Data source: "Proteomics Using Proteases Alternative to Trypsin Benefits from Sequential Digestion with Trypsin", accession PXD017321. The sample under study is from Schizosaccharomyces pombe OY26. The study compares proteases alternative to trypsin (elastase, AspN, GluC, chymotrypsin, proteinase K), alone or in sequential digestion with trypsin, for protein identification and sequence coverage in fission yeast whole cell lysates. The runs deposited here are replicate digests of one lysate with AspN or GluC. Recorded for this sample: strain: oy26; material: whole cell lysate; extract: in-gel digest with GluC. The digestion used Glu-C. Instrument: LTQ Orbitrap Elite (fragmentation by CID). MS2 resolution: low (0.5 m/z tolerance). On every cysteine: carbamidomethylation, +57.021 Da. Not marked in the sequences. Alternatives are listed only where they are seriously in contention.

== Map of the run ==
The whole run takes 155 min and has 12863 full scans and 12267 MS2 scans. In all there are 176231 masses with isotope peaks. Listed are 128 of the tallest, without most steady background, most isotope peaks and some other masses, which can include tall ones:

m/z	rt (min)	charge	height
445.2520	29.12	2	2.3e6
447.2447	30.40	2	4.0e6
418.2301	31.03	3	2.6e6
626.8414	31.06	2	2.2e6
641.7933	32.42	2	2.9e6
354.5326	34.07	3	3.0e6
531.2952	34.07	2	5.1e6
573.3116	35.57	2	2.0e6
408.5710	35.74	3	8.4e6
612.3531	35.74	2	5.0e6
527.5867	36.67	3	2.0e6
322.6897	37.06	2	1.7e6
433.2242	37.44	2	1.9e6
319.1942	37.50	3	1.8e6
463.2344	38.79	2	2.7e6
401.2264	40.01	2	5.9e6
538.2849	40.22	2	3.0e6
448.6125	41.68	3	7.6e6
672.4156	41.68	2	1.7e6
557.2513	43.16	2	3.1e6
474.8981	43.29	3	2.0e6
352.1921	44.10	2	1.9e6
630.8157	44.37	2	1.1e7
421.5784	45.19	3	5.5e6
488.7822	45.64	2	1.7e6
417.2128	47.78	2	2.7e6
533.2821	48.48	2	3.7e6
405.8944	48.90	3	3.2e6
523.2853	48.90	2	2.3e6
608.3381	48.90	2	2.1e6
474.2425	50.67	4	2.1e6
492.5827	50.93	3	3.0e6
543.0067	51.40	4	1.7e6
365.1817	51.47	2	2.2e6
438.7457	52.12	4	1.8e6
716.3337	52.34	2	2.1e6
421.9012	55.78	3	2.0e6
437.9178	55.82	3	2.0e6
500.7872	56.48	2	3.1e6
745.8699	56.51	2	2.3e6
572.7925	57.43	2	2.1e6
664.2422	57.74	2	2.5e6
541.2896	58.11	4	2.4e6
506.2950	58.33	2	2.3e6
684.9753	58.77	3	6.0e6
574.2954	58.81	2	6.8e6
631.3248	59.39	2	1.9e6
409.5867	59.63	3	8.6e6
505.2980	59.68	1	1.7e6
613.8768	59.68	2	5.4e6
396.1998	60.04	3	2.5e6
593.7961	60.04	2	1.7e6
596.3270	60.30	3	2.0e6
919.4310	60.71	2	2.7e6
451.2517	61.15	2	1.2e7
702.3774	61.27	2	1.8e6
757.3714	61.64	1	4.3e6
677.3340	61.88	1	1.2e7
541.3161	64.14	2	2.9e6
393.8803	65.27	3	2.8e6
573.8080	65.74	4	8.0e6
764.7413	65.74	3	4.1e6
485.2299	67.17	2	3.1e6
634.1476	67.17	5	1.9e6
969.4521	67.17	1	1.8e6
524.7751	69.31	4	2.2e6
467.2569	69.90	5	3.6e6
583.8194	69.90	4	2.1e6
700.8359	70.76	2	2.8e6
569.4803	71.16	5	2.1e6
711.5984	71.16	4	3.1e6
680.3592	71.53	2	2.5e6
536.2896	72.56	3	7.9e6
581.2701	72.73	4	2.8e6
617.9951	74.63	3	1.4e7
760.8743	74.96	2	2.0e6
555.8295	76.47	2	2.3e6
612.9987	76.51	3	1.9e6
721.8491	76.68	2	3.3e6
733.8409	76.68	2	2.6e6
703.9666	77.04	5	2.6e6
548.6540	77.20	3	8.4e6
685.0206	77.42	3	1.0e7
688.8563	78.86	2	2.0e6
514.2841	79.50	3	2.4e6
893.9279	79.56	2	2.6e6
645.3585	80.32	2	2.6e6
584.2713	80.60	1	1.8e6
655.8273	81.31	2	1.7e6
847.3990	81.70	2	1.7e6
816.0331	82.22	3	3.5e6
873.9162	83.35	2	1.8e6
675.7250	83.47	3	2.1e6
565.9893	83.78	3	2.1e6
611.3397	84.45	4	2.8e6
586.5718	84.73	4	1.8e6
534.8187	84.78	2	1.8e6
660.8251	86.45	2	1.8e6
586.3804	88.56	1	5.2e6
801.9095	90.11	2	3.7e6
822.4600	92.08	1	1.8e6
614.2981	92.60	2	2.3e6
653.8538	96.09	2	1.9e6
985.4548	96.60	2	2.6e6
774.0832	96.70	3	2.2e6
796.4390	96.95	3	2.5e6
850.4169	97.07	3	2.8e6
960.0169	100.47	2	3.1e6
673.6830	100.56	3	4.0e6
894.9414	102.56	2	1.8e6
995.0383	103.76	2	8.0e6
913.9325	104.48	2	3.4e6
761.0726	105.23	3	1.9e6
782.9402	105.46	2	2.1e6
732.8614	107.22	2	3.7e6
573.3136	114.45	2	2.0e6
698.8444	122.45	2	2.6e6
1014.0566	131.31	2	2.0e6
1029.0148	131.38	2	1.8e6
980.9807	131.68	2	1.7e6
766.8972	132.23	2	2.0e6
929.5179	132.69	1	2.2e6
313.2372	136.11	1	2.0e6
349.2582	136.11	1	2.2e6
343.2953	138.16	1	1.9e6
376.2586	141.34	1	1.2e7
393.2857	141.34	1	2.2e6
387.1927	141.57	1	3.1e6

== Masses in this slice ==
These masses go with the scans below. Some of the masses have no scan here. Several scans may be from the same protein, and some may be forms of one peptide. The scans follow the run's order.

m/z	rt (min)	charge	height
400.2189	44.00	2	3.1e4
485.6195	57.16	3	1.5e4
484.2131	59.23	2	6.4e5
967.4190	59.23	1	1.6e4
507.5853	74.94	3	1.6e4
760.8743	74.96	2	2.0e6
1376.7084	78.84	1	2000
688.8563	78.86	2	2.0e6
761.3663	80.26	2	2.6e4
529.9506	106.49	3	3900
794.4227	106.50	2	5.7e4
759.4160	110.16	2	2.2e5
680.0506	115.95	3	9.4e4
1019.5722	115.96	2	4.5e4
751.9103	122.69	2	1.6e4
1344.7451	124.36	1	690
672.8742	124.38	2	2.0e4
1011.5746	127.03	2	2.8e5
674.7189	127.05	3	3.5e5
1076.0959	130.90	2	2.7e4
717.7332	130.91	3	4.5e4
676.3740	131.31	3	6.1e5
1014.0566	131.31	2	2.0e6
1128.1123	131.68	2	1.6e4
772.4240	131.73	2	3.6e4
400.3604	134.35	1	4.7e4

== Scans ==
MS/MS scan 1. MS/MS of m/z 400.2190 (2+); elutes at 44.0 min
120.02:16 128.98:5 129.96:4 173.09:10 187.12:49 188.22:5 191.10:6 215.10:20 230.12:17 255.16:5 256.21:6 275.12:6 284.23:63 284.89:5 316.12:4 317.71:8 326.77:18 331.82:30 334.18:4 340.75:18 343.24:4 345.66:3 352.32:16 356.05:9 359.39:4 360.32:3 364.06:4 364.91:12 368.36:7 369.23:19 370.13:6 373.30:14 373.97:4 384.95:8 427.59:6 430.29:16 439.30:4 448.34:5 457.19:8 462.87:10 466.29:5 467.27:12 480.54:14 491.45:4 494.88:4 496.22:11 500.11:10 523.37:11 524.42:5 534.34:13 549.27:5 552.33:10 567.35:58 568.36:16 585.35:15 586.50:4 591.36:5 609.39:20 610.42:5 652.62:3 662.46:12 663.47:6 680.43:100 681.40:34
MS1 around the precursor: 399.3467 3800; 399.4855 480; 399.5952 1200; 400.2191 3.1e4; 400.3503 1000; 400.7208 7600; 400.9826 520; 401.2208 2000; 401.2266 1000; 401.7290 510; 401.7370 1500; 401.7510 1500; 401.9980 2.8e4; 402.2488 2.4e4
Best candidate: TIHSLGAT
Assignment confidence: 99%
Competing matches: n/a
Fragment matches: y1 = 120.02 | y2 = 191.10 | y5 = 448.34 | y6 = 585.35 | b2 = 215.10 | b3 = 352.32 | b4 = 439.30 | b5 = 552.33 | b6 = 609.39 | b7 = 680.43 | y2-H2O = 173.09 | y3-H2O = 230.12 | y4-H2O = 343.24 | y5-H2O = 430.29 | y6-H2O²⁺ = 284.23 | b3-H2O = 334.18 | b5-H2O = 534.34 | b6-H2O = 591.36 | b7-H2O = 662.46 | a2 = 187.12 | b7²⁺ or y7-H2O²⁺ = 340.75 | y6 isotope = 586.50 | b6 isotope = 610.42 | b7-H2O isotope = 663.47 | b7 isotope = 681.40

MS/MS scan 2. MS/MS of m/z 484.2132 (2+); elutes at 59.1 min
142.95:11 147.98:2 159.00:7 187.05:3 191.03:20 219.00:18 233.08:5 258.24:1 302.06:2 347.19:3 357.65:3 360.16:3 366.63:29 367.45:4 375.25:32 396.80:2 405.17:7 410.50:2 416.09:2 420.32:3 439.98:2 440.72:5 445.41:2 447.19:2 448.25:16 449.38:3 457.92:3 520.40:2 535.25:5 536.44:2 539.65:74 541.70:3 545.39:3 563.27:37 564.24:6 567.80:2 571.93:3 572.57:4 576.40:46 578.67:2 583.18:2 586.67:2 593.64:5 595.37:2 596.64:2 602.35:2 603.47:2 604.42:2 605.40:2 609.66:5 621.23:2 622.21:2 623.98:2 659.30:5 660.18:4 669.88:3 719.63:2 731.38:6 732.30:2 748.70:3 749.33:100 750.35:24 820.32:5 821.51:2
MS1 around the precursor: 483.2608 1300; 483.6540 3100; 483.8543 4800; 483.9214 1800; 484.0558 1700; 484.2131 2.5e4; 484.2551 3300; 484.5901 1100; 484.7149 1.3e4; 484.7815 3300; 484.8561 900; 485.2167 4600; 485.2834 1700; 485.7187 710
Best candidate: SMWDTKAE
Assignment confidence: 99%
Competing matches: n/a
Fragment matches: y1 = 147.98 | y3 = 347.19 | y4 = 448.25 | y5 = 563.27 | y6 = 749.33 | y7²⁺ = 440.72 | b3 = 405.17 | b5 = 621.23 | b7 = 820.32 | a2 = 191.03 | y2 or b2 = 219.00 | y6²⁺ or b6²⁺ = 375.25 | imm. W = 159.00 | y4 isotope = 449.38 | y5 isotope = 564.24 | y6 isotope = 750.35 | b7 isotope = 821.51

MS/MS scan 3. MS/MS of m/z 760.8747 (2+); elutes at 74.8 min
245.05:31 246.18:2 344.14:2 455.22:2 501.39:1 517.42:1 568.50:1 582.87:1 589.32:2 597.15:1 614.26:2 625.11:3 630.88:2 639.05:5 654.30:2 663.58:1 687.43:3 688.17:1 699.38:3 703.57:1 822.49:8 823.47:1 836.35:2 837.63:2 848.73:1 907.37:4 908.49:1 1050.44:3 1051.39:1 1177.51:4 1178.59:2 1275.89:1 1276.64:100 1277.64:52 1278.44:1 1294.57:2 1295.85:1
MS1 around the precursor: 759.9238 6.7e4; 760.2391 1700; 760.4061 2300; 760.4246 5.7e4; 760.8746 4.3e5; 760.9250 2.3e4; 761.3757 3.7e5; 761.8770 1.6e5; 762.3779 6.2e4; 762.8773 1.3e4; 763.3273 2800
Best candidate: LINCIAHPEEVPE
Assignment confidence: 99%
Competing matches: n/a
Fragment matches: y2 = 245.05 | y3 = 344.14 | y6 = 699.38 | y7 = 836.35 | y8 = 907.37 | y11 = 1294.57 | b5 = 614.26 | b7 = 822.49 | b10 = 1177.51 | b10²⁺ = 589.32 | b11 = 1276.64 | b12²⁺ = 687.43 | b7 isotope = 823.47 | y8 isotope = 908.49 | b10 isotope = 1178.59 | b11 isotope = 1277.64

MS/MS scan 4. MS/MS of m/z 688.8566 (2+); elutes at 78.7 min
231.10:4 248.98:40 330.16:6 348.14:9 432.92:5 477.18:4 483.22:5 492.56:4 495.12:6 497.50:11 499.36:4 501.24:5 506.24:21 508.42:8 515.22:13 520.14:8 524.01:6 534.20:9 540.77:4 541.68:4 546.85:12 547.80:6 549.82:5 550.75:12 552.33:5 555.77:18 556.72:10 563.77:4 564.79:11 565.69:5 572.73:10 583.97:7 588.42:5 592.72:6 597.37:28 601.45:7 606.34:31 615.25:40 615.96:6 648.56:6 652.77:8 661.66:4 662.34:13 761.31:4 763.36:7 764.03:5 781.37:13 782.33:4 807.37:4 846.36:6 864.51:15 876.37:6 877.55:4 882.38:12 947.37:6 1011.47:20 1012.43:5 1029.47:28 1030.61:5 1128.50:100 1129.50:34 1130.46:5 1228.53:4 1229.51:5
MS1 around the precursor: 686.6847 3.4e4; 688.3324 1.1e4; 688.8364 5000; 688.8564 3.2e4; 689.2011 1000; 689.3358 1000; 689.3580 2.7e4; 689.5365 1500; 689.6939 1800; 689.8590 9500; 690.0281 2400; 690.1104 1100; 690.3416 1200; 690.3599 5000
Best candidate: TIHSLGATTFVTE
Assignment confidence: 99%
Competing matches: n/a
Fragment matches: y2 = 248.98 | y3 = 348.14 | y4 = 495.12 | b5 = 552.33 | b8 = 781.37 | b9 = 882.38 | b10 = 1029.47 | b10²⁺ = 515.22 | b11 = 1128.50 | b11²⁺ = 564.79 | b12 = 1229.51 | b12²⁺ = 615.25 | y2-H2O = 231.10 | y3-H2O = 330.16 | y4-H2O = 477.18 | y8-H2O = 807.37 | y11-H2O²⁺ = 572.73 | b5-H2O = 534.20 | b7-H2O = 662.34 | b8-H2O = 763.36 | b9-H2O = 864.51 | b10-H2O = 1011.47 | b10-H2O²⁺ = 506.24 | b11-H2O²⁺ = 555.77 | b12-H2O²⁺ = 606.34 | b8 isotope = 782.33 | b10-H2O isotope = 1012.43 | b10 isotope = 1030.61 | b11 isotope = 1129.50

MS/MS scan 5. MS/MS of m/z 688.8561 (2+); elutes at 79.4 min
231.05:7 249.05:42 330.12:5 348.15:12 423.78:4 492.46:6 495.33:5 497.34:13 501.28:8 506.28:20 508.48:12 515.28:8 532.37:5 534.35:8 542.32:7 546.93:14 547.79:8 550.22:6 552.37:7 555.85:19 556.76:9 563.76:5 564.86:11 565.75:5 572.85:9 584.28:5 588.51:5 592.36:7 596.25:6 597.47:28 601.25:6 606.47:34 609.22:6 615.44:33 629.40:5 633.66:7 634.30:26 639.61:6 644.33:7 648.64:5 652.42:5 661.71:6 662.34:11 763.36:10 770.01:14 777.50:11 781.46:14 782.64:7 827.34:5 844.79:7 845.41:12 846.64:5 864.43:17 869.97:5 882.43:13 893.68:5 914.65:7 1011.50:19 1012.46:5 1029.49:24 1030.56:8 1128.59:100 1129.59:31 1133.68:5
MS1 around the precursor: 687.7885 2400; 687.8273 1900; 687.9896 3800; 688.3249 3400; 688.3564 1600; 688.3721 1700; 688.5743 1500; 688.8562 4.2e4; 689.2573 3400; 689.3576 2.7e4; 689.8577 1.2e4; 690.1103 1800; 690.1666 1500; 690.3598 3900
The same precursor as scan 4. The peaks in common include scan 4's b10, b10²⁺, b11, b11²⁺, b12²⁺, y2, y3 and y4.
Best candidate: TIHSLGATTFVTE
Assignment confidence: 99%
Competing matches: n/a
Fragment matches: y2 = 249.05 | y3 = 348.15 | y4 = 495.33 | y5 = 596.25 | b5 = 552.37 | b6 = 609.22 | b8 = 781.46 | b9 = 882.43 | b10 = 1029.49 | b10²⁺ = 515.28 | b11 = 1128.59 | b11²⁺ = 564.86 | b12²⁺ = 615.44 | y2-H2O = 231.05 | y3-H2O = 330.12 | y11-H2O²⁺ = 572.85 | b5-H2O = 534.35 | b7-H2O = 662.34 | b8-H2O = 763.36 | b9-H2O = 864.43 | b10-H2O = 1011.50 | b12-H2O²⁺ = 606.47 | a7 = 652.42 | b8 isotope = 782.64 | b10-H2O isotope = 1012.46 | b10 isotope = 1030.56 | b11 isotope = 1129.59

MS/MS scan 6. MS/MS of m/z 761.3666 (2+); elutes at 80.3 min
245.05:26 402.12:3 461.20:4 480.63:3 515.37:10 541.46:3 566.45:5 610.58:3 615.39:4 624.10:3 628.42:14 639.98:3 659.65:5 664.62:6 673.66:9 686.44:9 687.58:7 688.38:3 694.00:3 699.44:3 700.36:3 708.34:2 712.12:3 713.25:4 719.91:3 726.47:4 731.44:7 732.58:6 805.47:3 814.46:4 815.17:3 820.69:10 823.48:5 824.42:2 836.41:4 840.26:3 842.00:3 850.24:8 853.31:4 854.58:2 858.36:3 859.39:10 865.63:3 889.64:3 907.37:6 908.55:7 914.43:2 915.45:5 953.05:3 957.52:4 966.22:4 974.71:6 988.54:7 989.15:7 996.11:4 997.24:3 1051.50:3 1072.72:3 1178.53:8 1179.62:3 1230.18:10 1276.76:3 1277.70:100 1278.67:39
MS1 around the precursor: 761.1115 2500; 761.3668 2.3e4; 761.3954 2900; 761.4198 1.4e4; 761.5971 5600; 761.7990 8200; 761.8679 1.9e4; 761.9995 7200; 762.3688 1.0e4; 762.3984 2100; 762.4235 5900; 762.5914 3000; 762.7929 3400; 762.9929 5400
Relative to scan 3, this peptide measures about 0.98 Da heavier. The peaks in common include scan 3's y2, y6, y7 and y8.
Best candidate: LIN[Deamidated]CIAHPEEVPE
Assignment confidence: 95%
Competing matches: n/a
Fragment matches: y2 = 245.05 | y6 = 699.44 | y7 = 836.41 | y8 = 907.37 | b5 = 615.39 | b6 = 686.44 | b7 = 823.48 | b10 = 1178.53 | b11 = 1277.70 | b7-H2O = 805.47 | b7 isotope = 824.42 | b10 isotope = 1179.62 | b11 isotope = 1278.67

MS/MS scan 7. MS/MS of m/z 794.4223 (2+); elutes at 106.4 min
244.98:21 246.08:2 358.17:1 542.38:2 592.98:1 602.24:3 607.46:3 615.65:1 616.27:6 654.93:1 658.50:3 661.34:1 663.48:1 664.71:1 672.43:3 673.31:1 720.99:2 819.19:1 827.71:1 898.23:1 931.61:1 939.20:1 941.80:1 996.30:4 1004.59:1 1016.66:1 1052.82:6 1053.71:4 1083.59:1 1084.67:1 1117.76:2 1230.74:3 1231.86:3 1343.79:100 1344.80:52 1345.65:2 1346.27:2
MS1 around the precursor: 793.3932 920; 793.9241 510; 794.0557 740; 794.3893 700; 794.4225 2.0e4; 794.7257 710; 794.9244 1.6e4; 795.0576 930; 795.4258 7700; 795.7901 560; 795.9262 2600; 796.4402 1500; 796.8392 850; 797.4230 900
Best candidate: TLIANADIDRFIPE
Assignment confidence: 90%
Competing matches: n/a
Fragment matches: y2 = 244.98 | b10 = 1083.59 | b10²⁺ = 542.38 | b11 = 1230.74 | b12 = 1343.79 | b12²⁺ = 672.43 | b12 isotope = 1344.80

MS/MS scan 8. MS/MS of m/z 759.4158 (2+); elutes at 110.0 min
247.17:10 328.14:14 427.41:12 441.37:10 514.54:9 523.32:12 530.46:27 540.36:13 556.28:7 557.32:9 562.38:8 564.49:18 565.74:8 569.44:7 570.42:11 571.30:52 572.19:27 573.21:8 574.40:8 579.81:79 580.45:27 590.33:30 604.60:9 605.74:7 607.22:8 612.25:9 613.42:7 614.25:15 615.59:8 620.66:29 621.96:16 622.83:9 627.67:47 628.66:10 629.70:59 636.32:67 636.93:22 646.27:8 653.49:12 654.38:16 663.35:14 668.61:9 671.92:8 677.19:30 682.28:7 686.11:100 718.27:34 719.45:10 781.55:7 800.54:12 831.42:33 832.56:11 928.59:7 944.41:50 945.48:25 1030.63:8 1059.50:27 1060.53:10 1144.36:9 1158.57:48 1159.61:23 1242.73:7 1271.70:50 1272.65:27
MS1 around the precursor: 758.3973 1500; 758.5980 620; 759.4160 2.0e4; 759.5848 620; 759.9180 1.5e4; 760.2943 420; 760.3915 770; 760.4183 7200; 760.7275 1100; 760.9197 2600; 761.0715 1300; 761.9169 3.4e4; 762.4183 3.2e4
Best candidate: KM[Oxidation]NSLQLLDVLVE
Assignment confidence: 99%
Competing matches: n/a
Fragment matches: y2 = 247.17 | y7 = 800.54 | y8 = 928.59 | y11 = 1242.73 | b5 = 590.33 | b6 = 718.27 | b7 = 831.42 | b8 = 944.41 | b9 = 1059.50 | b9²⁺ = 530.46 | b10 = 1158.57 | b10²⁺ = 579.81 | b11 = 1271.70 | b11²⁺ = 636.32 | b12²⁺ = 686.11 | y5-H2O = 556.28 | a5 = 562.38 | b6 isotope = 719.45 | b7 isotope = 832.56 | b8 isotope = 945.48 | b9 isotope = 1060.53 | b10 isotope = 1159.61 | b11 isotope = 1272.65

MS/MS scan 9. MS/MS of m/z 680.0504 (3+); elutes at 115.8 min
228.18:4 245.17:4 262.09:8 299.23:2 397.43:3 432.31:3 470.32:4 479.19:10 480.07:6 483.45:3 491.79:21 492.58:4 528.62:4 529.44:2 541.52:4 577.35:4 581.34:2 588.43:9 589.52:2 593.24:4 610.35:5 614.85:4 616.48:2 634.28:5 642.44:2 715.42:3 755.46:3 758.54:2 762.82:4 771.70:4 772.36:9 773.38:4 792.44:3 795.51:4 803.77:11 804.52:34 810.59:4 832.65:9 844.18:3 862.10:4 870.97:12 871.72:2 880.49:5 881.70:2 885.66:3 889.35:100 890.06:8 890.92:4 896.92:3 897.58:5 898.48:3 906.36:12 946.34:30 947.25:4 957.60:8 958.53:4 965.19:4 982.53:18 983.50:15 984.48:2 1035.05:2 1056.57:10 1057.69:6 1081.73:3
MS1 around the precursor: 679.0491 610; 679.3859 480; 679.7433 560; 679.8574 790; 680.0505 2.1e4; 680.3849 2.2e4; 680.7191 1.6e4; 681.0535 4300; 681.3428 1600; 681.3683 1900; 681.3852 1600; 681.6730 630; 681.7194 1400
Best candidate: VQAPTLSIM[Oxidation]VPLLARGLNE
Assignment confidence: 99%
Competing matches: n/a
Fragment matches: y2 = 262.09 | y4 = 432.31 | y5 = 588.43 | y7 = 772.36 | y9 = 982.53 | y9²⁺ = 491.79 | y10 = 1081.73 | y11²⁺ = 614.85 | y16²⁺ = 870.97 | y17²⁺ = 906.36 | b2 = 228.18 | b3 = 299.23 | b6 = 610.35 | b8 = 810.59 | b9 = 957.60 | b10 = 1056.57 | b11²⁺ = 577.35 | b15²⁺ = 803.77 | b16²⁺ = 832.65 | b17²⁺ = 889.35 | b18²⁺ = 946.34 | b8-H2O = 792.44 | b9²⁺ or b5-H2O = 479.19 | y5 isotope = 589.52 | y7 isotope = 773.38 | b9 isotope = 958.53 | b10 isotope = 1057.69

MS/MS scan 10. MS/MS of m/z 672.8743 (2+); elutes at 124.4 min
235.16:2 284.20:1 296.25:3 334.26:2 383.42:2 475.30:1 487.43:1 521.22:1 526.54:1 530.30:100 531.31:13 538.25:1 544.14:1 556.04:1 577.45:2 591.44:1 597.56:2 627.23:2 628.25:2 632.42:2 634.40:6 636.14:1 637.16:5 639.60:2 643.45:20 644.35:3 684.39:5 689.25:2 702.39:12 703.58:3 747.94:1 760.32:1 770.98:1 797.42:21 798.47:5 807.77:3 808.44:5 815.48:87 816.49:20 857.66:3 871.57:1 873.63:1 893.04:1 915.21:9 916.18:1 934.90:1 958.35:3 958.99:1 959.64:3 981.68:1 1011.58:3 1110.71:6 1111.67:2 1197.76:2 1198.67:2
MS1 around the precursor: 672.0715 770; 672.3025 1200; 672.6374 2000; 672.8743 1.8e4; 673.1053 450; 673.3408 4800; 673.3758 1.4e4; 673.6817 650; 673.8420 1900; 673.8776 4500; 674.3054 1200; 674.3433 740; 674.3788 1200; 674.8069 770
Best candidate: YSLPQIIPVVSE
Assignment confidence: 99%
Competing matches: n/a
Fragment matches: y3 = 334.26 | y5 = 530.30 | y6 = 643.45 | b6 = 702.39 | b7 = 815.48 | b9 = 1011.58 | b10 = 1110.71 | b6-H2O = 684.39 | b7-H2O = 797.42 | y5 isotope = 531.31 | y6 isotope = 644.35 | b6 isotope = 703.58 | b7 isotope = 816.49 | b10 isotope = 1111.67

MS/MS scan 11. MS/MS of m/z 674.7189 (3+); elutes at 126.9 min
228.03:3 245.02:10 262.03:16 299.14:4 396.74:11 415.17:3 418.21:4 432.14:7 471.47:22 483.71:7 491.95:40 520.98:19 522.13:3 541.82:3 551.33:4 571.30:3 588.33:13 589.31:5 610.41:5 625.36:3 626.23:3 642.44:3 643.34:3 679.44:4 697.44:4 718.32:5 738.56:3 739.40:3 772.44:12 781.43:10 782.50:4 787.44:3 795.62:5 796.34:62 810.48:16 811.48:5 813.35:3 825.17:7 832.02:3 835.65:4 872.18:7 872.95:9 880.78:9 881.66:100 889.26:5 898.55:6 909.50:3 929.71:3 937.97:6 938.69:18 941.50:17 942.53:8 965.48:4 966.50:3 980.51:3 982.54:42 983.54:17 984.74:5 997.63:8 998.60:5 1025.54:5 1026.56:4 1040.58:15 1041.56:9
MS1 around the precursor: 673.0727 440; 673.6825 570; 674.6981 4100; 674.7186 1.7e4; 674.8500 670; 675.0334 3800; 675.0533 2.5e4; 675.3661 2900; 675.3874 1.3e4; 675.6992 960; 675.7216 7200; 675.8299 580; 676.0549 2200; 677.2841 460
Compared with scan 9, this peptide measures about 15.99 Da lighter. The peaks in common include scan 9's b6, b8, y2, y4, y5, y7, y9 and y9²⁺. Moved by the same mass: scan 9's b9 to 941.50, b10 to 1040.58.
Best candidate: VQAPTLSIMVPLLARGLNE
Assignment confidence: 99%
Competing matches: n/a
Fragment matches: y2 = 262.03 | y4 = 432.14 | y5 = 588.33 | y7 = 772.44 | y9 = 982.54 | y9²⁺ = 491.95 | b2 = 228.03 | b3 = 299.14 | b6 = 610.41 | b7 = 697.44 | b8 = 810.48 | b9 = 941.50 | b9²⁺ = 471.47 | b10 = 1040.58 | b10²⁺ = 520.98 | b15²⁺ = 796.34 | b17²⁺ = 880.78 | y2-NH3 = 245.02 | y4-NH3 = 415.17 | y5-NH3 = 571.30 | b7-H2O = 679.44 | y5 isotope = 589.31 | b8 isotope = 811.48 | b9 isotope = 942.53 | y9 isotope = 983.54 | b10 isotope = 1041.56

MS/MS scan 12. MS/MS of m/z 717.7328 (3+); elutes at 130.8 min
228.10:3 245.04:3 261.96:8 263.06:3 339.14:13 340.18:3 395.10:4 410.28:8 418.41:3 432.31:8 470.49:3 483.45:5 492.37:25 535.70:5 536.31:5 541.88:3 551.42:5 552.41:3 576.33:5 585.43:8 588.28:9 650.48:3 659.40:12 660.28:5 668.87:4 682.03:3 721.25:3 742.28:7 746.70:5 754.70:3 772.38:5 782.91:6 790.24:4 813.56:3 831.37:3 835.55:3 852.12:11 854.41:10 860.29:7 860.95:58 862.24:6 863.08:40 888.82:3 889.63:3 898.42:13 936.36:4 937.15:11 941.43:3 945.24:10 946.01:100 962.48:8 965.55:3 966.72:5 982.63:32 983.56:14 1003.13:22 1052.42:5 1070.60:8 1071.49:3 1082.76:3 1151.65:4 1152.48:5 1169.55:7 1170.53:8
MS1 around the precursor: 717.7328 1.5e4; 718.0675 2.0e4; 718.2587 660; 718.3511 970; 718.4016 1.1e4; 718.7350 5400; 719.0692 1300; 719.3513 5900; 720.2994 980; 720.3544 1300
Against scan 11, the neutral mass is about 129.04 Da heavier. Recurring here: scan 11's y4, y5, y7 and y9. Moved by the same mass, divided by the ion's charge: that scan's b9 to 1070.60 (b10 here), b10 to 1169.55 (b11 here), b10²⁺ to 585.43 (b11²⁺ here), b15²⁺ to 860.95 (b16²⁺ here).
Best candidate: EVQAPTLSIMVPLLARGLNE
Assignment confidence: 99%
Competing matches: n/a
Fragment matches: y4 = 432.31 | y5 = 588.28 | y6 = 659.40 | y7 = 772.38 | y9 = 982.63 | y17²⁺ = 898.42 | b10 = 1070.60 | b11 = 1169.55 | b11²⁺ = 585.43 | b16²⁺ = 860.95 | b18²⁺ = 946.01 | y9-NH3 = 965.55 | b3-H2O = 339.14 | b4-H2O = 410.28 | b11-H2O = 1151.65 | y6 isotope = 660.28 | y9 isotope = 983.56 | b10 isotope = 1071.49

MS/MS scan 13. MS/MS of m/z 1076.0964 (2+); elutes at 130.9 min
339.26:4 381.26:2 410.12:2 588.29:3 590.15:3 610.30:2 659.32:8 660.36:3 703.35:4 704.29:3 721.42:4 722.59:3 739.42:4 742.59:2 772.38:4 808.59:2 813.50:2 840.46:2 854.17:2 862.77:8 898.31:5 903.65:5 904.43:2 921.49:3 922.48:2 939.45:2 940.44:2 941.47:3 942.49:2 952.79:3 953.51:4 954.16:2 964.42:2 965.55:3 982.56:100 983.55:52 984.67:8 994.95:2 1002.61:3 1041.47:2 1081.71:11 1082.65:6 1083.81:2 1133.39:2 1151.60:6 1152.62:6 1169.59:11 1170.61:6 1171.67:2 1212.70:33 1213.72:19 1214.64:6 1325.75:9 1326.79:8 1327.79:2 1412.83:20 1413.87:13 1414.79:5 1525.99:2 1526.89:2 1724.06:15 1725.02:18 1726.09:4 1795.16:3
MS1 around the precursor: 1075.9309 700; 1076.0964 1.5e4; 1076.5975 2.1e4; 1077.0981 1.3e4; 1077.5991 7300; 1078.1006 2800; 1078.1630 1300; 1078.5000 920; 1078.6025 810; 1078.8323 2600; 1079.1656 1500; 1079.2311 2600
Same neutral mass as scan 12, at another charge and at about the same time. Shared peaks include scan 12's b11, y5, y6, y7 and y9.
Best candidate: EVQAPTLSIMVPLLARGLNE
Assignment confidence: 99%
Competing matches: n/a
Fragment matches: y5 = 588.29 | y6 = 659.32 | y7 = 772.38 | y9 = 982.56 | y10 = 1081.71 | y11 = 1212.70 | y12 = 1325.75 | y13 = 1412.83 | y14 = 1525.99 | y16 = 1724.06 | y17 = 1795.16 | b7 = 739.42 | b11 = 1169.59 | y9-NH3 = 965.55 | b3-H2O = 339.26 | b4-H2O = 410.12 | b7-H2O = 721.42 | b9-H2O = 921.49 | b11-H2O = 1151.60 | y6 isotope = 660.36 | y9 isotope = 983.55 | y10 isotope = 1082.65 | b11 isotope = 1170.61 | y11 isotope = 1213.72 | y12 isotope = 1326.79 | y13 isotope = 1413.87 | y14 isotope = 1526.89 | y16 isotope = 1725.02

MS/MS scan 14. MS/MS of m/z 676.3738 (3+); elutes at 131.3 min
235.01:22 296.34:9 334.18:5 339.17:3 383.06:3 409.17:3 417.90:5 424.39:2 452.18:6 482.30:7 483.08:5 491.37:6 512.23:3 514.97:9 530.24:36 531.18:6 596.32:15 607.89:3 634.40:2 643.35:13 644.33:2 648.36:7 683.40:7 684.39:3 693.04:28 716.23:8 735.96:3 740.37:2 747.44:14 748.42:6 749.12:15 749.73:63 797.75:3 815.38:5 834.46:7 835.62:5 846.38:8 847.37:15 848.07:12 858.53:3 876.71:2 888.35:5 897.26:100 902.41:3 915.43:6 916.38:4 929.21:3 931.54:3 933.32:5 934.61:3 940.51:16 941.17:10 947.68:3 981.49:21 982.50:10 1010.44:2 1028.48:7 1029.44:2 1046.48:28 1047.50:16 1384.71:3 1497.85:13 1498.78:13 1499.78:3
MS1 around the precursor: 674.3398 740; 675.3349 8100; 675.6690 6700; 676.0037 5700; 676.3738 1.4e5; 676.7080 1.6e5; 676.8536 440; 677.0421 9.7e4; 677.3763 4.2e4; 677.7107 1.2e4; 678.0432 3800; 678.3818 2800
Against scan 10, the neutral mass is about 682.37 Da heavier. Recurring here: scan 10's y3, y5 and y6. Moved by the same mass: that scan's b6 to 1384.71 (b13 here), b7 to 1497.85 (b14 here).
Best candidate: VAPSQLSYSLPQIIPVVSE
Assignment confidence: 99%
Competing matches: n/a
Fragment matches: y2 = 235.01 | y3 = 334.18 | y5 = 530.24 | y6 = 643.35 | y9 = 981.49 | b6 = 596.32 | b7 = 683.40 | b8 = 846.38 | b9 = 933.32 | b10 = 1046.48 | b13 = 1384.71 | b13²⁺ = 693.04 | b14 = 1497.85 | b14²⁺ = 749.73 | b16²⁺ = 847.37 | b17²⁺ = 897.26 | b18²⁺ = 940.51 | y5-H2O = 512.23 | b9-H2O = 915.43 | b10-H2O = 1028.48 | b10-H2O²⁺ = 514.97 | b14-H2O²⁺ = 740.37 | b18-H2O²⁺ = 931.54 | y5 isotope = 531.18 | y6 isotope = 644.33 | b7 isotope = 684.39 | y9 isotope = 982.50 | b10 isotope = 1047.50 | b14 isotope = 1498.78

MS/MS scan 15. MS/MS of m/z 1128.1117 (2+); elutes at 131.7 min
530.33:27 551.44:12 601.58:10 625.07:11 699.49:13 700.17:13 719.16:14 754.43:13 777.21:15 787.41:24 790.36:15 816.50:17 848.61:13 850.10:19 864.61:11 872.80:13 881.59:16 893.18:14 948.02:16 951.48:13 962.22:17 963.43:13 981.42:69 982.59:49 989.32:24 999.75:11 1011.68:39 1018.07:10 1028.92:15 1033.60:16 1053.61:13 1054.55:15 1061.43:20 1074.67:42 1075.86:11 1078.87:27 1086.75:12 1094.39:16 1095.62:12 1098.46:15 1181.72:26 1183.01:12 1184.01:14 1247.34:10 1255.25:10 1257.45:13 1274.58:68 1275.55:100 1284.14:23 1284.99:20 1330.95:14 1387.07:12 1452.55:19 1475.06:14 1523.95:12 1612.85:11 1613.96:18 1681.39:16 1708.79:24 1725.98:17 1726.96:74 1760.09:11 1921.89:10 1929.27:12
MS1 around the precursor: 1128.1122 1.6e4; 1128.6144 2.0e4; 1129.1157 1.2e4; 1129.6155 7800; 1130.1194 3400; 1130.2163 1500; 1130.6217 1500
Relative to scan 14, the neutral mass is about 228.11 Da heavier. The peaks in common include that scan's y5 and y9. Shifted by that mass: scan 14's b8 to 1074.67 (b10 here), b10 to 1274.58 (b12 here), b13 to 1612.85 (b15 here), b14 to 1725.98 (b16 here).
Best candidate: VEVAPSQLSYSLPQIIPVVSE
Assignment confidence: 90%
Competing matches: n/a
Fragment matches: y5 = 530.33 | y9 = 981.42 | y11 = 1181.72 | y16 = 1760.09 | b10 = 1074.67 | b12 = 1274.58 | b15 = 1612.85 | b16 = 1725.98 | y9 isotope = 982.59 | b10 isotope = 1075.86

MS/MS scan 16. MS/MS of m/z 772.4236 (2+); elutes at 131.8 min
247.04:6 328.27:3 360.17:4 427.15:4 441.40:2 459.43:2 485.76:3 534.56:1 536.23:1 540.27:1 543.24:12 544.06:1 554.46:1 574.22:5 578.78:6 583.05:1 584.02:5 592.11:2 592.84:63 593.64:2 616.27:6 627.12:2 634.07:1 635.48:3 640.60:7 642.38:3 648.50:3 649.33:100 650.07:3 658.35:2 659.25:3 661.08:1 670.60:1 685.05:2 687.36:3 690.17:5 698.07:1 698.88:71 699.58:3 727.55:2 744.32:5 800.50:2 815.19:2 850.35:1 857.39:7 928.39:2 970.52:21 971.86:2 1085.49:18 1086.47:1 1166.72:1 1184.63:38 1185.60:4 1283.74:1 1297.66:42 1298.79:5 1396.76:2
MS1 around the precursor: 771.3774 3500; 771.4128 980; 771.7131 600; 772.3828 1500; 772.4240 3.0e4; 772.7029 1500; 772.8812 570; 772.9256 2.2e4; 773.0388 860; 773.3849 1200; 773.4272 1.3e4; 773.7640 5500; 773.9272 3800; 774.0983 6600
Compared with scan 8, this peptide measures about 26.02 Da heavier. The peaks in common include scan 8's y2 and y8. Shifted by that mass: that scan's b5 to 616.27, b6 to 744.32, b7 to 857.39, b8 to 970.52, b9 to 1085.49.
Best candidate: [Delta:H(2)C(2)]-KM[Oxidation]NSLQLLDVLVE
Assignment confidence: 65%
Competing matches: n/a
Fragment matches: y2 = 247.04 | y3 = 360.17 | y5 = 574.22 | y6 = 687.36 | y8 = 928.39 | b5 = 616.27 | b6 = 744.32 | b7 = 857.39 | b8 = 970.52 | b8²⁺ = 485.76 | b9 = 1085.49 | b9²⁺ = 543.24 | b10 = 1184.63 | b10²⁺ = 592.84 | b11 = 1297.66 | b11²⁺ = 649.33 | b12 = 1396.76 | b12²⁺ = 698.88 | b9 isotope = 1086.47 | b10 isotope = 1185.60 | b11 isotope = 1298.79

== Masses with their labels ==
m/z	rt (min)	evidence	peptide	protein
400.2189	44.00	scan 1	TIHSLGAT	tef3
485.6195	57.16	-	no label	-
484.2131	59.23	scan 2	SMWDTKAE	tef3
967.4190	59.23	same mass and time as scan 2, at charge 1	SMWDTKAE	tef3
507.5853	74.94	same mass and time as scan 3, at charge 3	LINCIAHPEEVPE	tef3
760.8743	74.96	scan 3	LINCIAHPEEVPE	tef3
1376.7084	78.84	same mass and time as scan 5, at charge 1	TIHSLGATTFVTE	tef3
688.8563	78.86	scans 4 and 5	TIHSLGATTFVTE	tef3
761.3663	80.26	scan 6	LIN[Deamidated]CIAHPEEVPE	tef3
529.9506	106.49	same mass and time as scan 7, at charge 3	TLIANADIDRFIPE	tef3
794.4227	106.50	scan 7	TLIANADIDRFIPE	tef3
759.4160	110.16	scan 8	KM[Oxidation]NSLQLLDVLVE	tef3
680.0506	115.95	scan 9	VQAPTLSIM[Oxidation]VPLLARGLNE	tef3
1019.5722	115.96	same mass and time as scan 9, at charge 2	VQAPTLSIM[Oxidation]VPLLARGLNE	tef3
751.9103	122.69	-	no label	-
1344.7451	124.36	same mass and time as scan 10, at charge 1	YSLPQIIPVVSE	tef3
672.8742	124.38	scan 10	YSLPQIIPVVSE	tef3
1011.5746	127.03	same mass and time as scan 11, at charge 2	VQAPTLSIMVPLLARGLNE	tef3
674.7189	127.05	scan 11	VQAPTLSIMVPLLARGLNE	tef3
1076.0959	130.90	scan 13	EVQAPTLSIMVPLLARGLNE	tef3
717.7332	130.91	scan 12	EVQAPTLSIMVPLLARGLNE	tef3
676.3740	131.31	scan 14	VAPSQLSYSLPQIIPVVSE	tef3
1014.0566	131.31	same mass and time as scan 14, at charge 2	VAPSQLSYSLPQIIPVVSE	tef3
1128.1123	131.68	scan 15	VEVAPSQLSYSLPQIIPVVSE	tef3
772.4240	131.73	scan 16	[Delta:H(2)C(2)]-KM[Oxidation]NSLQLLDVLVE (uncertain)	tef3, if the peptide is right
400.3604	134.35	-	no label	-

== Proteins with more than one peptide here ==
- Scans 1, 2, 3, 4, 5, 6, 7, 8, 9, 10, 11, 12, 13, 14 and 15: 11 peptides of Elongation factor 3 (tef3, O94489). These scans cover residues 151-190 and 204-262 of its 1047 residues. Scan 16 may belong here too.